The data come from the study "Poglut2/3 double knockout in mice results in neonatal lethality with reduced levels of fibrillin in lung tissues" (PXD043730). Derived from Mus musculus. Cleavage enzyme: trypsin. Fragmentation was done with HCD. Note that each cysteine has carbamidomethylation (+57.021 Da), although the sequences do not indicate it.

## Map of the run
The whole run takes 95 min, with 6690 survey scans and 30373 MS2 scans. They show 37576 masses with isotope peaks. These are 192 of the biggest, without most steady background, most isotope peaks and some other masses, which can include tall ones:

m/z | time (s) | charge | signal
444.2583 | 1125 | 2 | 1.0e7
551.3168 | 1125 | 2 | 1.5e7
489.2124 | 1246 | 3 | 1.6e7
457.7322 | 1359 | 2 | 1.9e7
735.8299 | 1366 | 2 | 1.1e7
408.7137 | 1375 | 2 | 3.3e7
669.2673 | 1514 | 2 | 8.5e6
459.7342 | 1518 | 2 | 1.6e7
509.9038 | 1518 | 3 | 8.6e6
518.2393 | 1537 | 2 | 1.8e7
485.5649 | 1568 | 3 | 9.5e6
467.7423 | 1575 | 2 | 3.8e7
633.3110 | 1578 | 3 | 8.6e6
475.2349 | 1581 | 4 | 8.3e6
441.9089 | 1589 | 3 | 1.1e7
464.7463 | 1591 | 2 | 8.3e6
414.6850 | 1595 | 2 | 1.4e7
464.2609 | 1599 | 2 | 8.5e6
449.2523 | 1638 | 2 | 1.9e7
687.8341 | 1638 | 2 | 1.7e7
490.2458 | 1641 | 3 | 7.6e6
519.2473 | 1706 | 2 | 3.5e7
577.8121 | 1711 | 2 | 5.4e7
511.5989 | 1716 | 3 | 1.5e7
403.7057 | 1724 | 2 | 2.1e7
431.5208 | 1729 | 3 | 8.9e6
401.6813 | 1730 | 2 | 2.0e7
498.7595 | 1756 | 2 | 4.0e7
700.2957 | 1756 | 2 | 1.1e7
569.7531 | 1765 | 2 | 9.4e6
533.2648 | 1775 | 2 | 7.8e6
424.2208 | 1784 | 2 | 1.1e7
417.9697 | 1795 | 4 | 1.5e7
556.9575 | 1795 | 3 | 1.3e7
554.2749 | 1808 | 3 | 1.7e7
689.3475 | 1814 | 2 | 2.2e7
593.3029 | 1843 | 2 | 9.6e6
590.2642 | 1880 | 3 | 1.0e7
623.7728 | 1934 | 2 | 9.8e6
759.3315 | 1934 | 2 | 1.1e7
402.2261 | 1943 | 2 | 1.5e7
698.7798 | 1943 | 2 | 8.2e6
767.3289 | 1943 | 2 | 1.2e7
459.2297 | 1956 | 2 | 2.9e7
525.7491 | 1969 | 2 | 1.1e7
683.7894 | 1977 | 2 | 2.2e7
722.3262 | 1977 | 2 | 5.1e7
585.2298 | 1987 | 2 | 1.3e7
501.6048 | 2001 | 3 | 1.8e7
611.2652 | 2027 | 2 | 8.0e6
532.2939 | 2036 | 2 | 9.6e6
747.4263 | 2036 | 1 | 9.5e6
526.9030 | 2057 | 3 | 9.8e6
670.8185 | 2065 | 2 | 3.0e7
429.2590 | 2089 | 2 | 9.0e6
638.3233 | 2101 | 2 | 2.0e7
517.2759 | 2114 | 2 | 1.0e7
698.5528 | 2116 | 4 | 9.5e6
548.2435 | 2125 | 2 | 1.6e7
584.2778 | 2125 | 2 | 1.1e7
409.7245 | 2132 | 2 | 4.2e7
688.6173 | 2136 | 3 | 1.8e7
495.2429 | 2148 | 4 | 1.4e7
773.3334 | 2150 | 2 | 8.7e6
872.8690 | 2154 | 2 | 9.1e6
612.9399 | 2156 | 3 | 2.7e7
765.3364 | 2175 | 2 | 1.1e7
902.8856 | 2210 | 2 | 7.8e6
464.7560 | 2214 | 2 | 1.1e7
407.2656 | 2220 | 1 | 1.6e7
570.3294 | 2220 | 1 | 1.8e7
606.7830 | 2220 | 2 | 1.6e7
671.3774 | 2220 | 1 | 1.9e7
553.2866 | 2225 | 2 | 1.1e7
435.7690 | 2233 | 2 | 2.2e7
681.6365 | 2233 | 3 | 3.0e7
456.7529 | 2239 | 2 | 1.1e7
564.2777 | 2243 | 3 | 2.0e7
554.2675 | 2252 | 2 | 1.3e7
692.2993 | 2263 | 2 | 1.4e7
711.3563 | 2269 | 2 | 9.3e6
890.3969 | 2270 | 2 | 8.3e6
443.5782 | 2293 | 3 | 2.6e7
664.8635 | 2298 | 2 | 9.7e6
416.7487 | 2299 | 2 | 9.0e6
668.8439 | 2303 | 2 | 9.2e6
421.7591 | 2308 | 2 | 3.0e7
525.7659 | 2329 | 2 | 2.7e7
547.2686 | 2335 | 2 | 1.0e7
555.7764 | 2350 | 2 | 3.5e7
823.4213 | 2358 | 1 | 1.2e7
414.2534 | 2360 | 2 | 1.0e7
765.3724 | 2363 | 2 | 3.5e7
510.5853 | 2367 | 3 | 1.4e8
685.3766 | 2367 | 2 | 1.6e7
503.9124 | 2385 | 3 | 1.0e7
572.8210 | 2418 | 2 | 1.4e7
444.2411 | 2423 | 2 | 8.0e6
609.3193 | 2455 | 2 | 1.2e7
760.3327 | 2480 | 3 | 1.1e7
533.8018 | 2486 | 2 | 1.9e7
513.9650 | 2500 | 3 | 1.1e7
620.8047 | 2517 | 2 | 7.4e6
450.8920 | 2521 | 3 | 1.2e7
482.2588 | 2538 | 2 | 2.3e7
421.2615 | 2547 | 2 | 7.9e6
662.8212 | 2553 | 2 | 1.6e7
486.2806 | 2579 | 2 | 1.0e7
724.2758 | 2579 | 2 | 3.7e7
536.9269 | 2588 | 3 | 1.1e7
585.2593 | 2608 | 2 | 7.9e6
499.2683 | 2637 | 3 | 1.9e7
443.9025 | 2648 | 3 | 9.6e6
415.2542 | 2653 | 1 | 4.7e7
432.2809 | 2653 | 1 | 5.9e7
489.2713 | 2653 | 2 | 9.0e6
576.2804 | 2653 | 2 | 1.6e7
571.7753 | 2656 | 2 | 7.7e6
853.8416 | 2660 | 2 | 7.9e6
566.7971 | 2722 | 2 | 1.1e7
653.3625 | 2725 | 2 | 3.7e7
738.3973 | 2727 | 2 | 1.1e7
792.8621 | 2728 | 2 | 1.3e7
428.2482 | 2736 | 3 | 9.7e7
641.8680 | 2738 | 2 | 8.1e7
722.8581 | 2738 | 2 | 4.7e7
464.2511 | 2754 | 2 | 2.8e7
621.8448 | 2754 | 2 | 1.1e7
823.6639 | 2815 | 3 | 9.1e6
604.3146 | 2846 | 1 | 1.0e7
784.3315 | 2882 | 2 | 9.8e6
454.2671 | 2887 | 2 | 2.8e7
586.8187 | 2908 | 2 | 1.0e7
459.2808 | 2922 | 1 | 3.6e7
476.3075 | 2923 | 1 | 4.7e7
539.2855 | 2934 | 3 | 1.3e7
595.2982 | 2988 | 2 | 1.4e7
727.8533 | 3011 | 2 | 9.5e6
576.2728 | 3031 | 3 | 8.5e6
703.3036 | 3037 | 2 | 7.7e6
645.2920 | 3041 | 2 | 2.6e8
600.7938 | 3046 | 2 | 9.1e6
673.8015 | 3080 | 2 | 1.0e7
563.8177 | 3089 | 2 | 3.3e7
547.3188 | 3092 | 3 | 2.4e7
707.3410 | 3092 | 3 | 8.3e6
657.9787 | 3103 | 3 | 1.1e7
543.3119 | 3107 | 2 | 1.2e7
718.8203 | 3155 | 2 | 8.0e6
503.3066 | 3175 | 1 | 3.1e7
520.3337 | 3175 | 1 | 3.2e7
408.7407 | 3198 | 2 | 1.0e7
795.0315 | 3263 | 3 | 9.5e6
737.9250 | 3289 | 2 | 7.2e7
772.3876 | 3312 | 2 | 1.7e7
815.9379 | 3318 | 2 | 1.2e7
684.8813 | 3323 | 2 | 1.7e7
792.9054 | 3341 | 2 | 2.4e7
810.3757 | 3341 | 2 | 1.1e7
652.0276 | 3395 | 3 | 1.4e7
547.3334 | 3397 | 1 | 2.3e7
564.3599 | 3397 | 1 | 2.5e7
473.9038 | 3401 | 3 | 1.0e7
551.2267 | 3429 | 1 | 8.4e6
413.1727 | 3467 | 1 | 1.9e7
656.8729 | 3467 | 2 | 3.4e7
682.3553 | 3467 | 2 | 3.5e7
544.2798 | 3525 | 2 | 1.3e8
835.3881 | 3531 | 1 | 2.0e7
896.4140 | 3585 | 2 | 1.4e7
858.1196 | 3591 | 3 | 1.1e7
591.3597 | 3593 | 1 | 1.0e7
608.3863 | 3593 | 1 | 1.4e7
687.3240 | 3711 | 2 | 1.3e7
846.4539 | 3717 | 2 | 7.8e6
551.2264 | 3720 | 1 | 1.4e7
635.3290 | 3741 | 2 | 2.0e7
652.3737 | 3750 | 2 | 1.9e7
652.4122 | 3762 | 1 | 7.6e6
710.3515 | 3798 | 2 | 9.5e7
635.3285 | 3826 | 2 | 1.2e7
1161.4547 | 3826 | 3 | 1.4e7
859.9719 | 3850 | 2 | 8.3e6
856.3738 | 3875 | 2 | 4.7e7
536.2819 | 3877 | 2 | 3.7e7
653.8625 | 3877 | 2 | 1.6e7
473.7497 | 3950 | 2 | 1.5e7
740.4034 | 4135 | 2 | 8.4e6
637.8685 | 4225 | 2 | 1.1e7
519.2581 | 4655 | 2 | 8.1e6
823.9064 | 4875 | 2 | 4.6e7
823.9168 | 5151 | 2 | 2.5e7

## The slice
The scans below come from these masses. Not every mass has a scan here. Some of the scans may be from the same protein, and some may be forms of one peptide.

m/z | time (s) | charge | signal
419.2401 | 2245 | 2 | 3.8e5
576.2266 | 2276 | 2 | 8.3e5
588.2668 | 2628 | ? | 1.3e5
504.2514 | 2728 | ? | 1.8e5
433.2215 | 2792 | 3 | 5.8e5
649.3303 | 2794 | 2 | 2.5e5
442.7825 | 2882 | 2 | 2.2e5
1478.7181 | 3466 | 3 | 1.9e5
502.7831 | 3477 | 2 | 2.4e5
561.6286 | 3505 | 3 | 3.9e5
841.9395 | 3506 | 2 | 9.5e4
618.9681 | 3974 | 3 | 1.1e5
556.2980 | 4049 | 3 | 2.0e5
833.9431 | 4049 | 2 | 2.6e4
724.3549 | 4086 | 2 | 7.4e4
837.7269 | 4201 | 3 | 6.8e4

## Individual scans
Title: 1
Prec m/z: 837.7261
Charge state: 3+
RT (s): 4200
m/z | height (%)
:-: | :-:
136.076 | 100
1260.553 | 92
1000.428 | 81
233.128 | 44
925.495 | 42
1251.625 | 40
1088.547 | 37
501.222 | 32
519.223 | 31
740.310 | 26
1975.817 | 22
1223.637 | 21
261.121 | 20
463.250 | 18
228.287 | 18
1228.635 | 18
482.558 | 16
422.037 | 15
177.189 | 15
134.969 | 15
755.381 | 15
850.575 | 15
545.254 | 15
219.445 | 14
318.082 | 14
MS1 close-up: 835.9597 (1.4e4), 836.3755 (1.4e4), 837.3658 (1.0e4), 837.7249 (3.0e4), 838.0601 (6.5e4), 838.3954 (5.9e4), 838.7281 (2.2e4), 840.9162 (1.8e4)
Putative IDs:
* RVCEPLLGYYPYPYCYQGGR (90%)
Ion assignments: y6 740.310 | y8 1000.428 | y10 1260.553 | b4 545.254 | b6 755.381 | b8 925.495 | b8(2+) 463.250 | b9 1088.547 | b10 1251.625 | internal YP-CO 233.128 | internal YP 261.121 | immonium Y 136.076

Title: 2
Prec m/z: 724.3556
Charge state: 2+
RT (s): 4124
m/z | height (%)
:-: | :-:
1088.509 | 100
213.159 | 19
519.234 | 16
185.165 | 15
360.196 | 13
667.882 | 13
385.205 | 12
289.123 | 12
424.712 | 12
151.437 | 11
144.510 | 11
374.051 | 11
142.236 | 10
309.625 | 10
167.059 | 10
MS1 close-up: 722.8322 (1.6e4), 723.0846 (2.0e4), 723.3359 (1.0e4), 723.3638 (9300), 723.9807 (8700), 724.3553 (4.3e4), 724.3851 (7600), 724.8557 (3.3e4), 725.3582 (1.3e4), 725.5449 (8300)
Putative IDs:
* VIM(+15.99)PCNWWVAR (60%)
* another sequence or form (40%)
Ion assignments: y8 1088.509 | b2 213.159 | b3 360.196 | a2 185.165

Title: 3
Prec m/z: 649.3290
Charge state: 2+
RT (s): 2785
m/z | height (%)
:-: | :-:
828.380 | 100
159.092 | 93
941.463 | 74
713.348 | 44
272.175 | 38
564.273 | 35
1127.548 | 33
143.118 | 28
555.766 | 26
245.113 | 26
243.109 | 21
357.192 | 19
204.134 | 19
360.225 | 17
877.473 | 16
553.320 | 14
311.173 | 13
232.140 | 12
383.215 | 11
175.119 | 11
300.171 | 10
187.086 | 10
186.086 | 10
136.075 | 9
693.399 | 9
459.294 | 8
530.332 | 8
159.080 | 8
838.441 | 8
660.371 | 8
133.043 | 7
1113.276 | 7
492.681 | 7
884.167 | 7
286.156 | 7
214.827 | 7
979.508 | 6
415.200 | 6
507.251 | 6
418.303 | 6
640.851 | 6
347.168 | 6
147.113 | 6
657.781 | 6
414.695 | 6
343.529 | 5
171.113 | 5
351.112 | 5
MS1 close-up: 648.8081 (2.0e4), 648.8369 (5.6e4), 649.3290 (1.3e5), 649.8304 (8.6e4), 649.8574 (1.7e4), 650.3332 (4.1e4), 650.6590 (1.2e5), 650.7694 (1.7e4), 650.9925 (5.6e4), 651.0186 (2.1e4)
Putative IDs:
* AVWIDCGIHAR (99%)
Ion assignments: y1 175.119 | y3 383.215 | y5 553.320 | y6 713.348 | y7 828.380 | y7(2+) 414.695 | y8 941.463 | y9 1127.548 | y9(2+) 564.273 | b2 171.113 | b3 357.192 | y9-NH3(2+) 555.766 | a2 143.118 | internal WI-CO 272.175 | internal VW 286.156 | internal WI 300.171 | internal WID 415.200 | immonium C(cam) 133.043 | immonium W 159.092

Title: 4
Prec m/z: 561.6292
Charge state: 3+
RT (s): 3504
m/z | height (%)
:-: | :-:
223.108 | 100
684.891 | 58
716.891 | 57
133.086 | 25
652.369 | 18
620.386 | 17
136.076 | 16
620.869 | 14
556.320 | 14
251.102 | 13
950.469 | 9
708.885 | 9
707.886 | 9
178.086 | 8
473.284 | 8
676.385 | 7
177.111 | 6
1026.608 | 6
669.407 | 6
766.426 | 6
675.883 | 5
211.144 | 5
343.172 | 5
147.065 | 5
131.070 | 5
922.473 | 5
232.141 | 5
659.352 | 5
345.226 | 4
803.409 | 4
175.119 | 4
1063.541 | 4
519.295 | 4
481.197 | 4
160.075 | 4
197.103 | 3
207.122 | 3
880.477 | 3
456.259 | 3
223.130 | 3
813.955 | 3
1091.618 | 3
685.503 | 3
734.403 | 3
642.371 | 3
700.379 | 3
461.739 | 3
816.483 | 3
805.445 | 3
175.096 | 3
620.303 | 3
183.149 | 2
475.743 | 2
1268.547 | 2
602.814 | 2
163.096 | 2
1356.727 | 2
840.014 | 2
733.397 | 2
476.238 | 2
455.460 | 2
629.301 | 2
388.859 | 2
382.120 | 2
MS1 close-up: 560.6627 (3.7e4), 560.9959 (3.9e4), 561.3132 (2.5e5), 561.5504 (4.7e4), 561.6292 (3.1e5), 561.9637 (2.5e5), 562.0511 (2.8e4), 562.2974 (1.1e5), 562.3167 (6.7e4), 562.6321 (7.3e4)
Putative IDs:
* SYEGRPLFIM(+15.99)QLGR (99%)
Ion assignments: y1 175.119 | y2 232.141 | y3 345.226 | y4 473.284 | y6 733.397 | y7 880.477 | y11(2+) 652.369 | y12(2+) 716.891 | b2 251.102 | b7 803.409 | b8 950.469 | b8(2+) 475.743 | b9 1063.541 | y4-NH3 456.259 | y5-CH4SO 556.320 | y6-CH4SO 669.407 | y9-CH4SO 1026.608 | y12-CH4SO(2+) 684.891 | y12-H2O(2+) 707.886 | a2 223.108 | a8 922.473 | internal PL-CO 183.149 | internal PL 211.144 | internal EGR 343.172 | immonium Y 136.076

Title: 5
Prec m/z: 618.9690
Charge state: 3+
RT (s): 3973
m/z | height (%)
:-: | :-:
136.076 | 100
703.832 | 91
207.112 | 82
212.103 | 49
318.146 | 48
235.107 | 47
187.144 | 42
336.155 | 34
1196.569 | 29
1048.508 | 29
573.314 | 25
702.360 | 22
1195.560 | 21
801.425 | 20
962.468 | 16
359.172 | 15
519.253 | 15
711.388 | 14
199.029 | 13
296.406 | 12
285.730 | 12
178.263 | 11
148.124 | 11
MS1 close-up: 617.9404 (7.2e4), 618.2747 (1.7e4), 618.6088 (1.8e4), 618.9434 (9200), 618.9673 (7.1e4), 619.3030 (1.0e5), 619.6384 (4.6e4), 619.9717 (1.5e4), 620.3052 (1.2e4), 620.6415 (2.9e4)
Putative IDs:
* YATIPNFSCVEFAAHK (99%)
Ion assignments: y5 573.314 | y6 702.360 | y7 801.425 | y10 1195.560 | y12(2+) 703.832 | b2 235.107 | b3 336.155 | b3-H2O 318.146 | a2 207.112 | internal PN 212.103 | internal PNF 359.172 | immonium Y 136.076 | y10 M+1 1196.569

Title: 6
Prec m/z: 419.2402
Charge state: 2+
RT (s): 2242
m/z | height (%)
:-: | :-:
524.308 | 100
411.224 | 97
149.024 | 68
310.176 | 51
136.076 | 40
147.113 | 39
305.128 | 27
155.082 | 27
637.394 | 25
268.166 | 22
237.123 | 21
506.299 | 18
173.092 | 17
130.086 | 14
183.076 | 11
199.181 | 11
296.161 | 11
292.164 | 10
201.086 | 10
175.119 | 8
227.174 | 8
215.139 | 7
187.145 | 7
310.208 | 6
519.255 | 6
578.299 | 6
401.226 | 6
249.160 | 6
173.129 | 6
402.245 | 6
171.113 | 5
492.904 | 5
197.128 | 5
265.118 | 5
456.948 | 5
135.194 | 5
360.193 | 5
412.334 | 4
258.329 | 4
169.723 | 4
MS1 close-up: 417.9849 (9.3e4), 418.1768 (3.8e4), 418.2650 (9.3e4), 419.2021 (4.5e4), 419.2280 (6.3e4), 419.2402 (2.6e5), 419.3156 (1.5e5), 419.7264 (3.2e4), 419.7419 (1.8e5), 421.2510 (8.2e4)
Putative IDs:
* EAILTYK (99%)
Ion assignments: y1 147.113 | y2 310.176 | y3 411.224 | y4 524.308 | y5 637.394 | b2 201.086 | y1-NH3 130.086 | y2-H2O 292.164 | y4-H2O 506.299 | b2-H2O 183.076 | b3-H2O 296.161 | a2 173.092 | internal LT-CO 187.145 | internal LT-H2O 197.128 | internal IL-CO 199.181 | internal LT 215.139 | internal IL 227.174 | internal TY-CO 237.123 | internal TY 265.118 | immonium Y 136.076

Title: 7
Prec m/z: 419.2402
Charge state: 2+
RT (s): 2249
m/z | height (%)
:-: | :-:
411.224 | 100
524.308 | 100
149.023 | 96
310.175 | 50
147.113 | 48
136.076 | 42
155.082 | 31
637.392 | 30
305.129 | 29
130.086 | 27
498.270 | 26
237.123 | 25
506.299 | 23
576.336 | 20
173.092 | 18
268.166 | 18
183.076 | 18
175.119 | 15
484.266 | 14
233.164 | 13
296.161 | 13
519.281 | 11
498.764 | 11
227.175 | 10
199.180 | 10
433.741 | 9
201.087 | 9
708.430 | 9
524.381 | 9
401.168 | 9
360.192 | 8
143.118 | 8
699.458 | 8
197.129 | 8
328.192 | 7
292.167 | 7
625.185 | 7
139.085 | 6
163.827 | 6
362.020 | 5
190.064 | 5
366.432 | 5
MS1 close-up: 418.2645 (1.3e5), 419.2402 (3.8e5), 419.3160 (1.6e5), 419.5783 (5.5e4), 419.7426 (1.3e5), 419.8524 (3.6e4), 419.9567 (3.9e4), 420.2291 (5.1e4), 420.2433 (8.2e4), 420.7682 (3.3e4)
Same precursor as scan 6 and at about the same time. Shared peaks include scan 6's b2, y1, y2, y3, y4 and y5.
Putative IDs:
* EAILTYK (99%)
Ion assignments: y1 147.113 | y2 310.175 | y3 411.224 | y4 524.308 | y5 637.392 | y6 708.430 | b2 201.087 | y1-NH3 130.086 | y2-H2O 292.167 | y4-H2O 506.299 | b2-H2O 183.076 | b3-H2O 296.161 | a2 173.092 | internal IL-CO 199.180 | internal IL 227.175 | immonium Y 136.076

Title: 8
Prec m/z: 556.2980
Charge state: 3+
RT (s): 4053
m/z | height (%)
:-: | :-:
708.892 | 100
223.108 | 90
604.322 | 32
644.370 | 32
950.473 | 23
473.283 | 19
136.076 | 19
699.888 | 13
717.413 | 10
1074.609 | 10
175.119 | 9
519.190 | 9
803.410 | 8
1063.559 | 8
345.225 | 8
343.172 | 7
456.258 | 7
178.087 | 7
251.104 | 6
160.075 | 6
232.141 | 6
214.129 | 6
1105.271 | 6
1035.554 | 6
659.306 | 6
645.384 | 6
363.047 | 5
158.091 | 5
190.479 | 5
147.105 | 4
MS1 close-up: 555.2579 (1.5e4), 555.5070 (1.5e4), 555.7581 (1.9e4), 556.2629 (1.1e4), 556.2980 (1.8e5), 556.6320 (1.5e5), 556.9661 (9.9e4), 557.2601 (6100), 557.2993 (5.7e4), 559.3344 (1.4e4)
Against scan 4, the neutral mass is about 15.99 Da lighter. Shared peaks include scan 4's b2, b7, b8, b9, y1, y2, y3 and y4. Shifted by that mass, divided by the ion's charge: that scan's y6 to 717.413, y11(2+) to 644.370, y12(2+) to 708.892.
Putative IDs:
* SYEGRPLFIMQLGR (99%)
Ion assignments: y1 175.119 | y2 232.141 | y3 345.225 | y4 473.283 | y5 604.322 | y6 717.413 | y9 1074.609 | y11(2+) 644.370 | y12(2+) 708.892 | b2 251.104 | b7 803.410 | b8 950.473 | b9 1063.559 | y1-NH3 158.091 | y2-H2O 214.129 | y4-NH3 456.258 | y12-H2O(2+) 699.888 | a2 223.108 | internal EGR 343.172 | immonium Y 136.076

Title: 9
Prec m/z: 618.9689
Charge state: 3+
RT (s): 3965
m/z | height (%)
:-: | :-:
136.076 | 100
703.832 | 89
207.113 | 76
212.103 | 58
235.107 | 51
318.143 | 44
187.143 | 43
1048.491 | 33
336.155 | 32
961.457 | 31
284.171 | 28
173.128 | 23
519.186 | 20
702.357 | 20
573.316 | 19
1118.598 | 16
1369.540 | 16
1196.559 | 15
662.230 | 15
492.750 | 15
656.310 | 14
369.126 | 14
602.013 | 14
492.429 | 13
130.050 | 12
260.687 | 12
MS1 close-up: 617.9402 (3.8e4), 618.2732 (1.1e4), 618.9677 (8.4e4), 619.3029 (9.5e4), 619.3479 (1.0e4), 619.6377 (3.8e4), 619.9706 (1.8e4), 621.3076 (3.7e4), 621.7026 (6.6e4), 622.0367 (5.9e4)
Same precursor as scan 5 and at about the same time. The peaks in common include that scan's b2, b3, y5, y6 and y12(2+).
Putative IDs:
* YATIPNFSCVEFAAHK (99%)
Ion assignments: y2 284.171 | y5 573.316 | y6 702.357 | y8 961.457 | y9 1048.491 | y12(2+) 703.832 | b2 235.107 | b3 336.155 | b3-H2O 318.143 | a2 207.113 | internal PN 212.103 | immonium Y 136.076

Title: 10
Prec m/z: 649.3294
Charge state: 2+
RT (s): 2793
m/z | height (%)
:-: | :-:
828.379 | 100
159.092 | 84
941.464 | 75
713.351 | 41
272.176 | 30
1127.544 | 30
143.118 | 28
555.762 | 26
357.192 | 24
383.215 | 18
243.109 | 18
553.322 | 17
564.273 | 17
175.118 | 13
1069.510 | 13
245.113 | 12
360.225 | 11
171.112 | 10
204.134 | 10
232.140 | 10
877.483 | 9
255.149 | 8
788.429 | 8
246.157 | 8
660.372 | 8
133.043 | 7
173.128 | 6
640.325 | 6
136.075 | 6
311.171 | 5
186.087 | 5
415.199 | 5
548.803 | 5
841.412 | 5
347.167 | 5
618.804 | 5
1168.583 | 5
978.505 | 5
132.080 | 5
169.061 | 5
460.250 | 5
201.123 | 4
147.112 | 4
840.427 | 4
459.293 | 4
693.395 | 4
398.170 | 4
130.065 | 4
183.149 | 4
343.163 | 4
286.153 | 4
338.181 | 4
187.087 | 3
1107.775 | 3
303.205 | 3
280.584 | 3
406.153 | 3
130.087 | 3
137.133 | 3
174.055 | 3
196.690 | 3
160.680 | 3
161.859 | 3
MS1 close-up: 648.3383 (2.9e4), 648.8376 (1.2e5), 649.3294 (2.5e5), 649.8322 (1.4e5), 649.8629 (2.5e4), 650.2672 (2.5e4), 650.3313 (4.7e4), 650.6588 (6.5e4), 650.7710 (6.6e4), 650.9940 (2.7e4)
Same precursor as scan 3 and at about the same time. Recurring here: that scan's y1, y3, y5, y6, y7, y8, y9 and y9(2+).
Putative IDs:
* AVWIDCGIHAR (99%)
Ion assignments: y1 175.118 | y2 246.157 | y3 383.215 | y5 553.322 | y6 713.351 | y7 828.379 | y8 941.464 | y9 1127.544 | y9(2+) 564.273 | b2 171.112 | b3 357.192 | y9-NH3(2+) 555.762 | a2 143.118 | prec-H2O(2+) 640.325 | internal VW 286.153 | internal WID 415.199 | immonium C(cam) 133.043 | immonium W 159.092

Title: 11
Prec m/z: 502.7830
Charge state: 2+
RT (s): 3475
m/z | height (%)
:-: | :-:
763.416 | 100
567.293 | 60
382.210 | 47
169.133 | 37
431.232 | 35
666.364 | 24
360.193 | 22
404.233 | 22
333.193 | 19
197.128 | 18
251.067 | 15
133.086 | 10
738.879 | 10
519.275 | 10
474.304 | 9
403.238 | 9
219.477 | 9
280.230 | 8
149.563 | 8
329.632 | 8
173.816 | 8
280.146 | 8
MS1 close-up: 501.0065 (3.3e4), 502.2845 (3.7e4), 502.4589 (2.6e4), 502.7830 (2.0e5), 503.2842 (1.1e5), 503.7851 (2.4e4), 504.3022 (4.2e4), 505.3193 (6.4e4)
Putative IDs: no reliable match

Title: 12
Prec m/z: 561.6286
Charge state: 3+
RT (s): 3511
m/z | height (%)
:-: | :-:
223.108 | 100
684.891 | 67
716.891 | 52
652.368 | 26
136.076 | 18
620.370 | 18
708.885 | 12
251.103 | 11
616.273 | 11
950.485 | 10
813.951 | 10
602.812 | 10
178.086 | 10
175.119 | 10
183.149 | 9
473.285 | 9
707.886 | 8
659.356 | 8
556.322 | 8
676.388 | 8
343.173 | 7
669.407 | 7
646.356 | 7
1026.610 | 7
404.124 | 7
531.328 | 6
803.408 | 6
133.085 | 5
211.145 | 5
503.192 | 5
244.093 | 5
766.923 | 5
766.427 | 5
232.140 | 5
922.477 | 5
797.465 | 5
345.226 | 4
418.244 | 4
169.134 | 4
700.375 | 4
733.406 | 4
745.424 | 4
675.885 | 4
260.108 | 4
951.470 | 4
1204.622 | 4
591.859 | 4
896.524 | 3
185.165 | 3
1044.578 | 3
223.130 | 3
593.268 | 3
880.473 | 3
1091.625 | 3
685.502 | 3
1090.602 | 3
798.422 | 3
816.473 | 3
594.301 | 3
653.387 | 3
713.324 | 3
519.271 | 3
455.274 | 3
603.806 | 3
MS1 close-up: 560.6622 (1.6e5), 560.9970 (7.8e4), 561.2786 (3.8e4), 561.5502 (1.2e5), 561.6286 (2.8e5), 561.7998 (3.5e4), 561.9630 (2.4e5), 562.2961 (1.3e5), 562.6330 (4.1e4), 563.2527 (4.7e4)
The same precursor as scan 4 and at about the same time. The peaks in common include that scan's y1, y2, y3, y4, y6, y7, y11(2+) and y12(2+).
Putative IDs:
* SYEGRPLFIM(+15.99)QLGR (99%)
Ion assignments: y1 175.119 | y2 232.140 | y3 345.226 | y4 473.285 | y6 733.406 | y7 880.473 | y9 1090.602 | y11(2+) 652.368 | y12(2+) 716.891 | y13(2+) 798.422 | b2 251.103 | b5 593.268 | b7 803.408 | b8 950.485 | y4-H2O 455.274 | y5-CH4SO 556.322 | y6-CH4SO 669.407 | y7-CH4SO 816.473 | y9-CH4SO 1026.610 | y11-CH4SO(2+) 620.370 | y12-CH4SO(2+) 684.891 | y12-H2O(2+) 707.886 | y13-CH4SO(2+) 766.427 | a2 223.108 | a8 922.477 | internal PL-CO 183.149 | internal PL 211.145 | internal EGR 343.173 | immonium Y 136.076 | y13-CH4SO(2+) M+1 766.923

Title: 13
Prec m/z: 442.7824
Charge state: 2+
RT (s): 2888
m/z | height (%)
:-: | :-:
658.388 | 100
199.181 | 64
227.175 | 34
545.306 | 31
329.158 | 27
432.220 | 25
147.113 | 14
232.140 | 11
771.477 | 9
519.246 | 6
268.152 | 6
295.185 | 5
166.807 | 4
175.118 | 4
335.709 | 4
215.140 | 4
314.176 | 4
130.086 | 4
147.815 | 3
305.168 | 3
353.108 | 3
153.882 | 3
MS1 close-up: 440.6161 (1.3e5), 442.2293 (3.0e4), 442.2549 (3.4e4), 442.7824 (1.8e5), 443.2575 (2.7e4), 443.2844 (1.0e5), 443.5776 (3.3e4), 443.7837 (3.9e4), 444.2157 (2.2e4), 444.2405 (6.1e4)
Putative IDs:
* IILLAEGR (99%)
Ion assignments: y1 175.118 | y2 232.140 | y4 432.220 | y5 545.306 | y6 658.388 | y7 771.477 | b2 227.175 | a2 199.181

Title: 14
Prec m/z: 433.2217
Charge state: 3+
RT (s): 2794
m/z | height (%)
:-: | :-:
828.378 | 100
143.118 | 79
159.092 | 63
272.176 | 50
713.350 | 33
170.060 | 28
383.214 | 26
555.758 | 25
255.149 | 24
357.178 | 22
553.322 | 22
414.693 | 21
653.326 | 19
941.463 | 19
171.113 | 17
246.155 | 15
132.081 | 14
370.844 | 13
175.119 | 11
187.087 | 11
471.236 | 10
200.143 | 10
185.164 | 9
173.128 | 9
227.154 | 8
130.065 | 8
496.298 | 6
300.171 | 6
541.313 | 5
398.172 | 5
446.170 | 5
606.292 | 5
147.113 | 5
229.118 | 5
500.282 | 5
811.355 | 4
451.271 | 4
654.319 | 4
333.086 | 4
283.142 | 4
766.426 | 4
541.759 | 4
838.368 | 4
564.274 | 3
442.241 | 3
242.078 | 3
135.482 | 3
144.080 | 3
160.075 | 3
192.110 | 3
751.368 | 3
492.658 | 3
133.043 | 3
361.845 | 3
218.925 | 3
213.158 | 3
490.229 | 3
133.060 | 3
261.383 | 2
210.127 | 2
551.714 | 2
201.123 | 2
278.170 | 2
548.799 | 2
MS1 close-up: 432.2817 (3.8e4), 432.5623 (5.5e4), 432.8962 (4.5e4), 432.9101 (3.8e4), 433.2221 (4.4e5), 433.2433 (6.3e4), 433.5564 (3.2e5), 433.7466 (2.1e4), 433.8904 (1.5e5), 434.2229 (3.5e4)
Same neutral mass as scan 3, in a different charge state and at about the same time. The peaks in common include that scan's y1, y3, y5, y6, y7, y7(2+), y8 and y9(2+).
Putative IDs:
* AVWIDCGIHAR (99%)
Ion assignments: y1 175.119 | y2 246.155 | y3 383.214 | y3(2+) 192.110 | y4 496.298 | y5 553.322 | y6 713.350 | y6(2+) 357.178 | y7 828.378 | y7(2+) 414.693 | y8 941.463 | y8(2+) 471.236 | y9(2+) 564.274 | b2 171.113 | y7-NH3 811.355 | y9-NH3(2+) 555.758 | a2 143.118 | internal ID-CO 201.123 | internal ID 229.118 | internal WI-CO 272.176 | internal WI 300.171 | internal DCG 333.086 | internal IDCG 446.170 | immonium C(cam) 133.043 | immonium W 159.092

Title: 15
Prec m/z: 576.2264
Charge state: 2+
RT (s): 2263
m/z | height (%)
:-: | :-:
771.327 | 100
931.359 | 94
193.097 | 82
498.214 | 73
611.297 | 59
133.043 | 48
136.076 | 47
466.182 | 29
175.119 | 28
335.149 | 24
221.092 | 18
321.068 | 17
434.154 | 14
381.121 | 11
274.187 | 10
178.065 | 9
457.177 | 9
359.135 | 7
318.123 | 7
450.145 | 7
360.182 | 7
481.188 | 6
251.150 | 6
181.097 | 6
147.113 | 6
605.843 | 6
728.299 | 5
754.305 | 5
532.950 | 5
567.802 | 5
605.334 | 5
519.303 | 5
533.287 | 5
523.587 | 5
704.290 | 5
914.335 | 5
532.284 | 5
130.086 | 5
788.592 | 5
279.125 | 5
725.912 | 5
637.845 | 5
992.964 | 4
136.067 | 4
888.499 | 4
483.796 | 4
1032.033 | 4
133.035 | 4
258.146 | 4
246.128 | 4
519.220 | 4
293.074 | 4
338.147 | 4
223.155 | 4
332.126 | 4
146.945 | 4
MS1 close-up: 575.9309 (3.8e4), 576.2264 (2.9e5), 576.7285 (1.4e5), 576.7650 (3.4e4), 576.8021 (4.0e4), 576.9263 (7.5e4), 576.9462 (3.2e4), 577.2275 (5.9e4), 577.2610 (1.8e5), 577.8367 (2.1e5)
Putative IDs:
* GYCCIYCR (99%)
Ion assignments: y1 175.119 | y2 335.149 | y3 498.214 | y4 611.297 | y5 771.327 | y6 931.359 | y6(2+) 466.182 | b2 221.092 | b3 381.121 | y2-NH3 318.123 | y3-NH3 481.188 | y5-NH3 754.305 | y6-NH3 914.335 | a2 193.097 | internal CC-CO 293.074 | internal CC 321.068 | internal CCI 434.154 | immonium C(cam) 133.043 | immonium Y 136.076

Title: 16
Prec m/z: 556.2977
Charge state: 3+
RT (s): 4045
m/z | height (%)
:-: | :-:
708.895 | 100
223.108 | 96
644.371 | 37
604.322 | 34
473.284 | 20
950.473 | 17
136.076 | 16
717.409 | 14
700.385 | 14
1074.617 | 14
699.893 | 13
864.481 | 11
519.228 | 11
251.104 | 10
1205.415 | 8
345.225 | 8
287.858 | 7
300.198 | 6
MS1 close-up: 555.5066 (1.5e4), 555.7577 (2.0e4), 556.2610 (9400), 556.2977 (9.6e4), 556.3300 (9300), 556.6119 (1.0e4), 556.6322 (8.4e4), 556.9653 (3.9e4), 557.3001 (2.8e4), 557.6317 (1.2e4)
Same precursor as scan 8 and at about the same time. Recurring here: that scan's b8, y3, y4, y5, y6, y9, y11(2+) and y12(2+).
Putative IDs:
* SYEGRPLFIMQLGR (99%)
Ion assignments: y3 345.225 | y4 473.284 | y5 604.322 | y6 717.409 | y7 864.481 | y9 1074.617 | y11(2+) 644.371 | y12(2+) 708.895 | b2 251.104 | b8 950.473 | y6-NH3 700.385 | y12-H2O(2+) 699.893 | a2 223.108 | immonium Y 136.076

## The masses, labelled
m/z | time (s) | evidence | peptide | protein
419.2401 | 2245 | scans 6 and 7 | EAILTYK | Cpa6
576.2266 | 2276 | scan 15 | GYCCIYCR | Tnmd
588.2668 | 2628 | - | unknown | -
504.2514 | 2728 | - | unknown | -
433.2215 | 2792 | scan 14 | AVWIDCGIHAR | Cpa6
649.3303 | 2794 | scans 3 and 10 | AVWIDCGIHAR | Cpa6
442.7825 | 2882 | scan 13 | IILLAEGR | Ahcy
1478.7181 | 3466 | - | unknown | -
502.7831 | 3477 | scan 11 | unknown | -
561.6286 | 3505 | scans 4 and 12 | SYEGRPLFIM(+15.99)QLGR | Cpa6
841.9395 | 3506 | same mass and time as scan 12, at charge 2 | SYEGRPLFIM(+15.99)QLGR | Cpa6
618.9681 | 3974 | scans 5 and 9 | YATIPNFSCVEFAAHK | Cpa6
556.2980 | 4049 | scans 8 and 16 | SYEGRPLFIMQLGR | Cpa6
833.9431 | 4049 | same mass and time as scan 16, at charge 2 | SYEGRPLFIMQLGR | Cpa6
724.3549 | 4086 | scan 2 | VIM(+15.99)PCNWWVAR (uncertain) | Tnmd, if the peptide is right
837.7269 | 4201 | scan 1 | RVCEPLLGYYPYPYCYQGGR | Tnmd

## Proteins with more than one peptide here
- Scans 1 and 15: 2 peptides of Tenomodulin (Tnmd, Q9EP64). These scans cover residues 263-270 and 278-297 of its 317 residues. Scan 2 may belong here too.
- Scans 3, 4, 5, 6, 7, 8, 9, 10, 12, 14 and 16: 4 peptides of Carboxypeptidase A6 (Cpa6, Q5U901). These scans cover residues 168-181, 189-199, 213-219 and 339-354 of its 438 residues.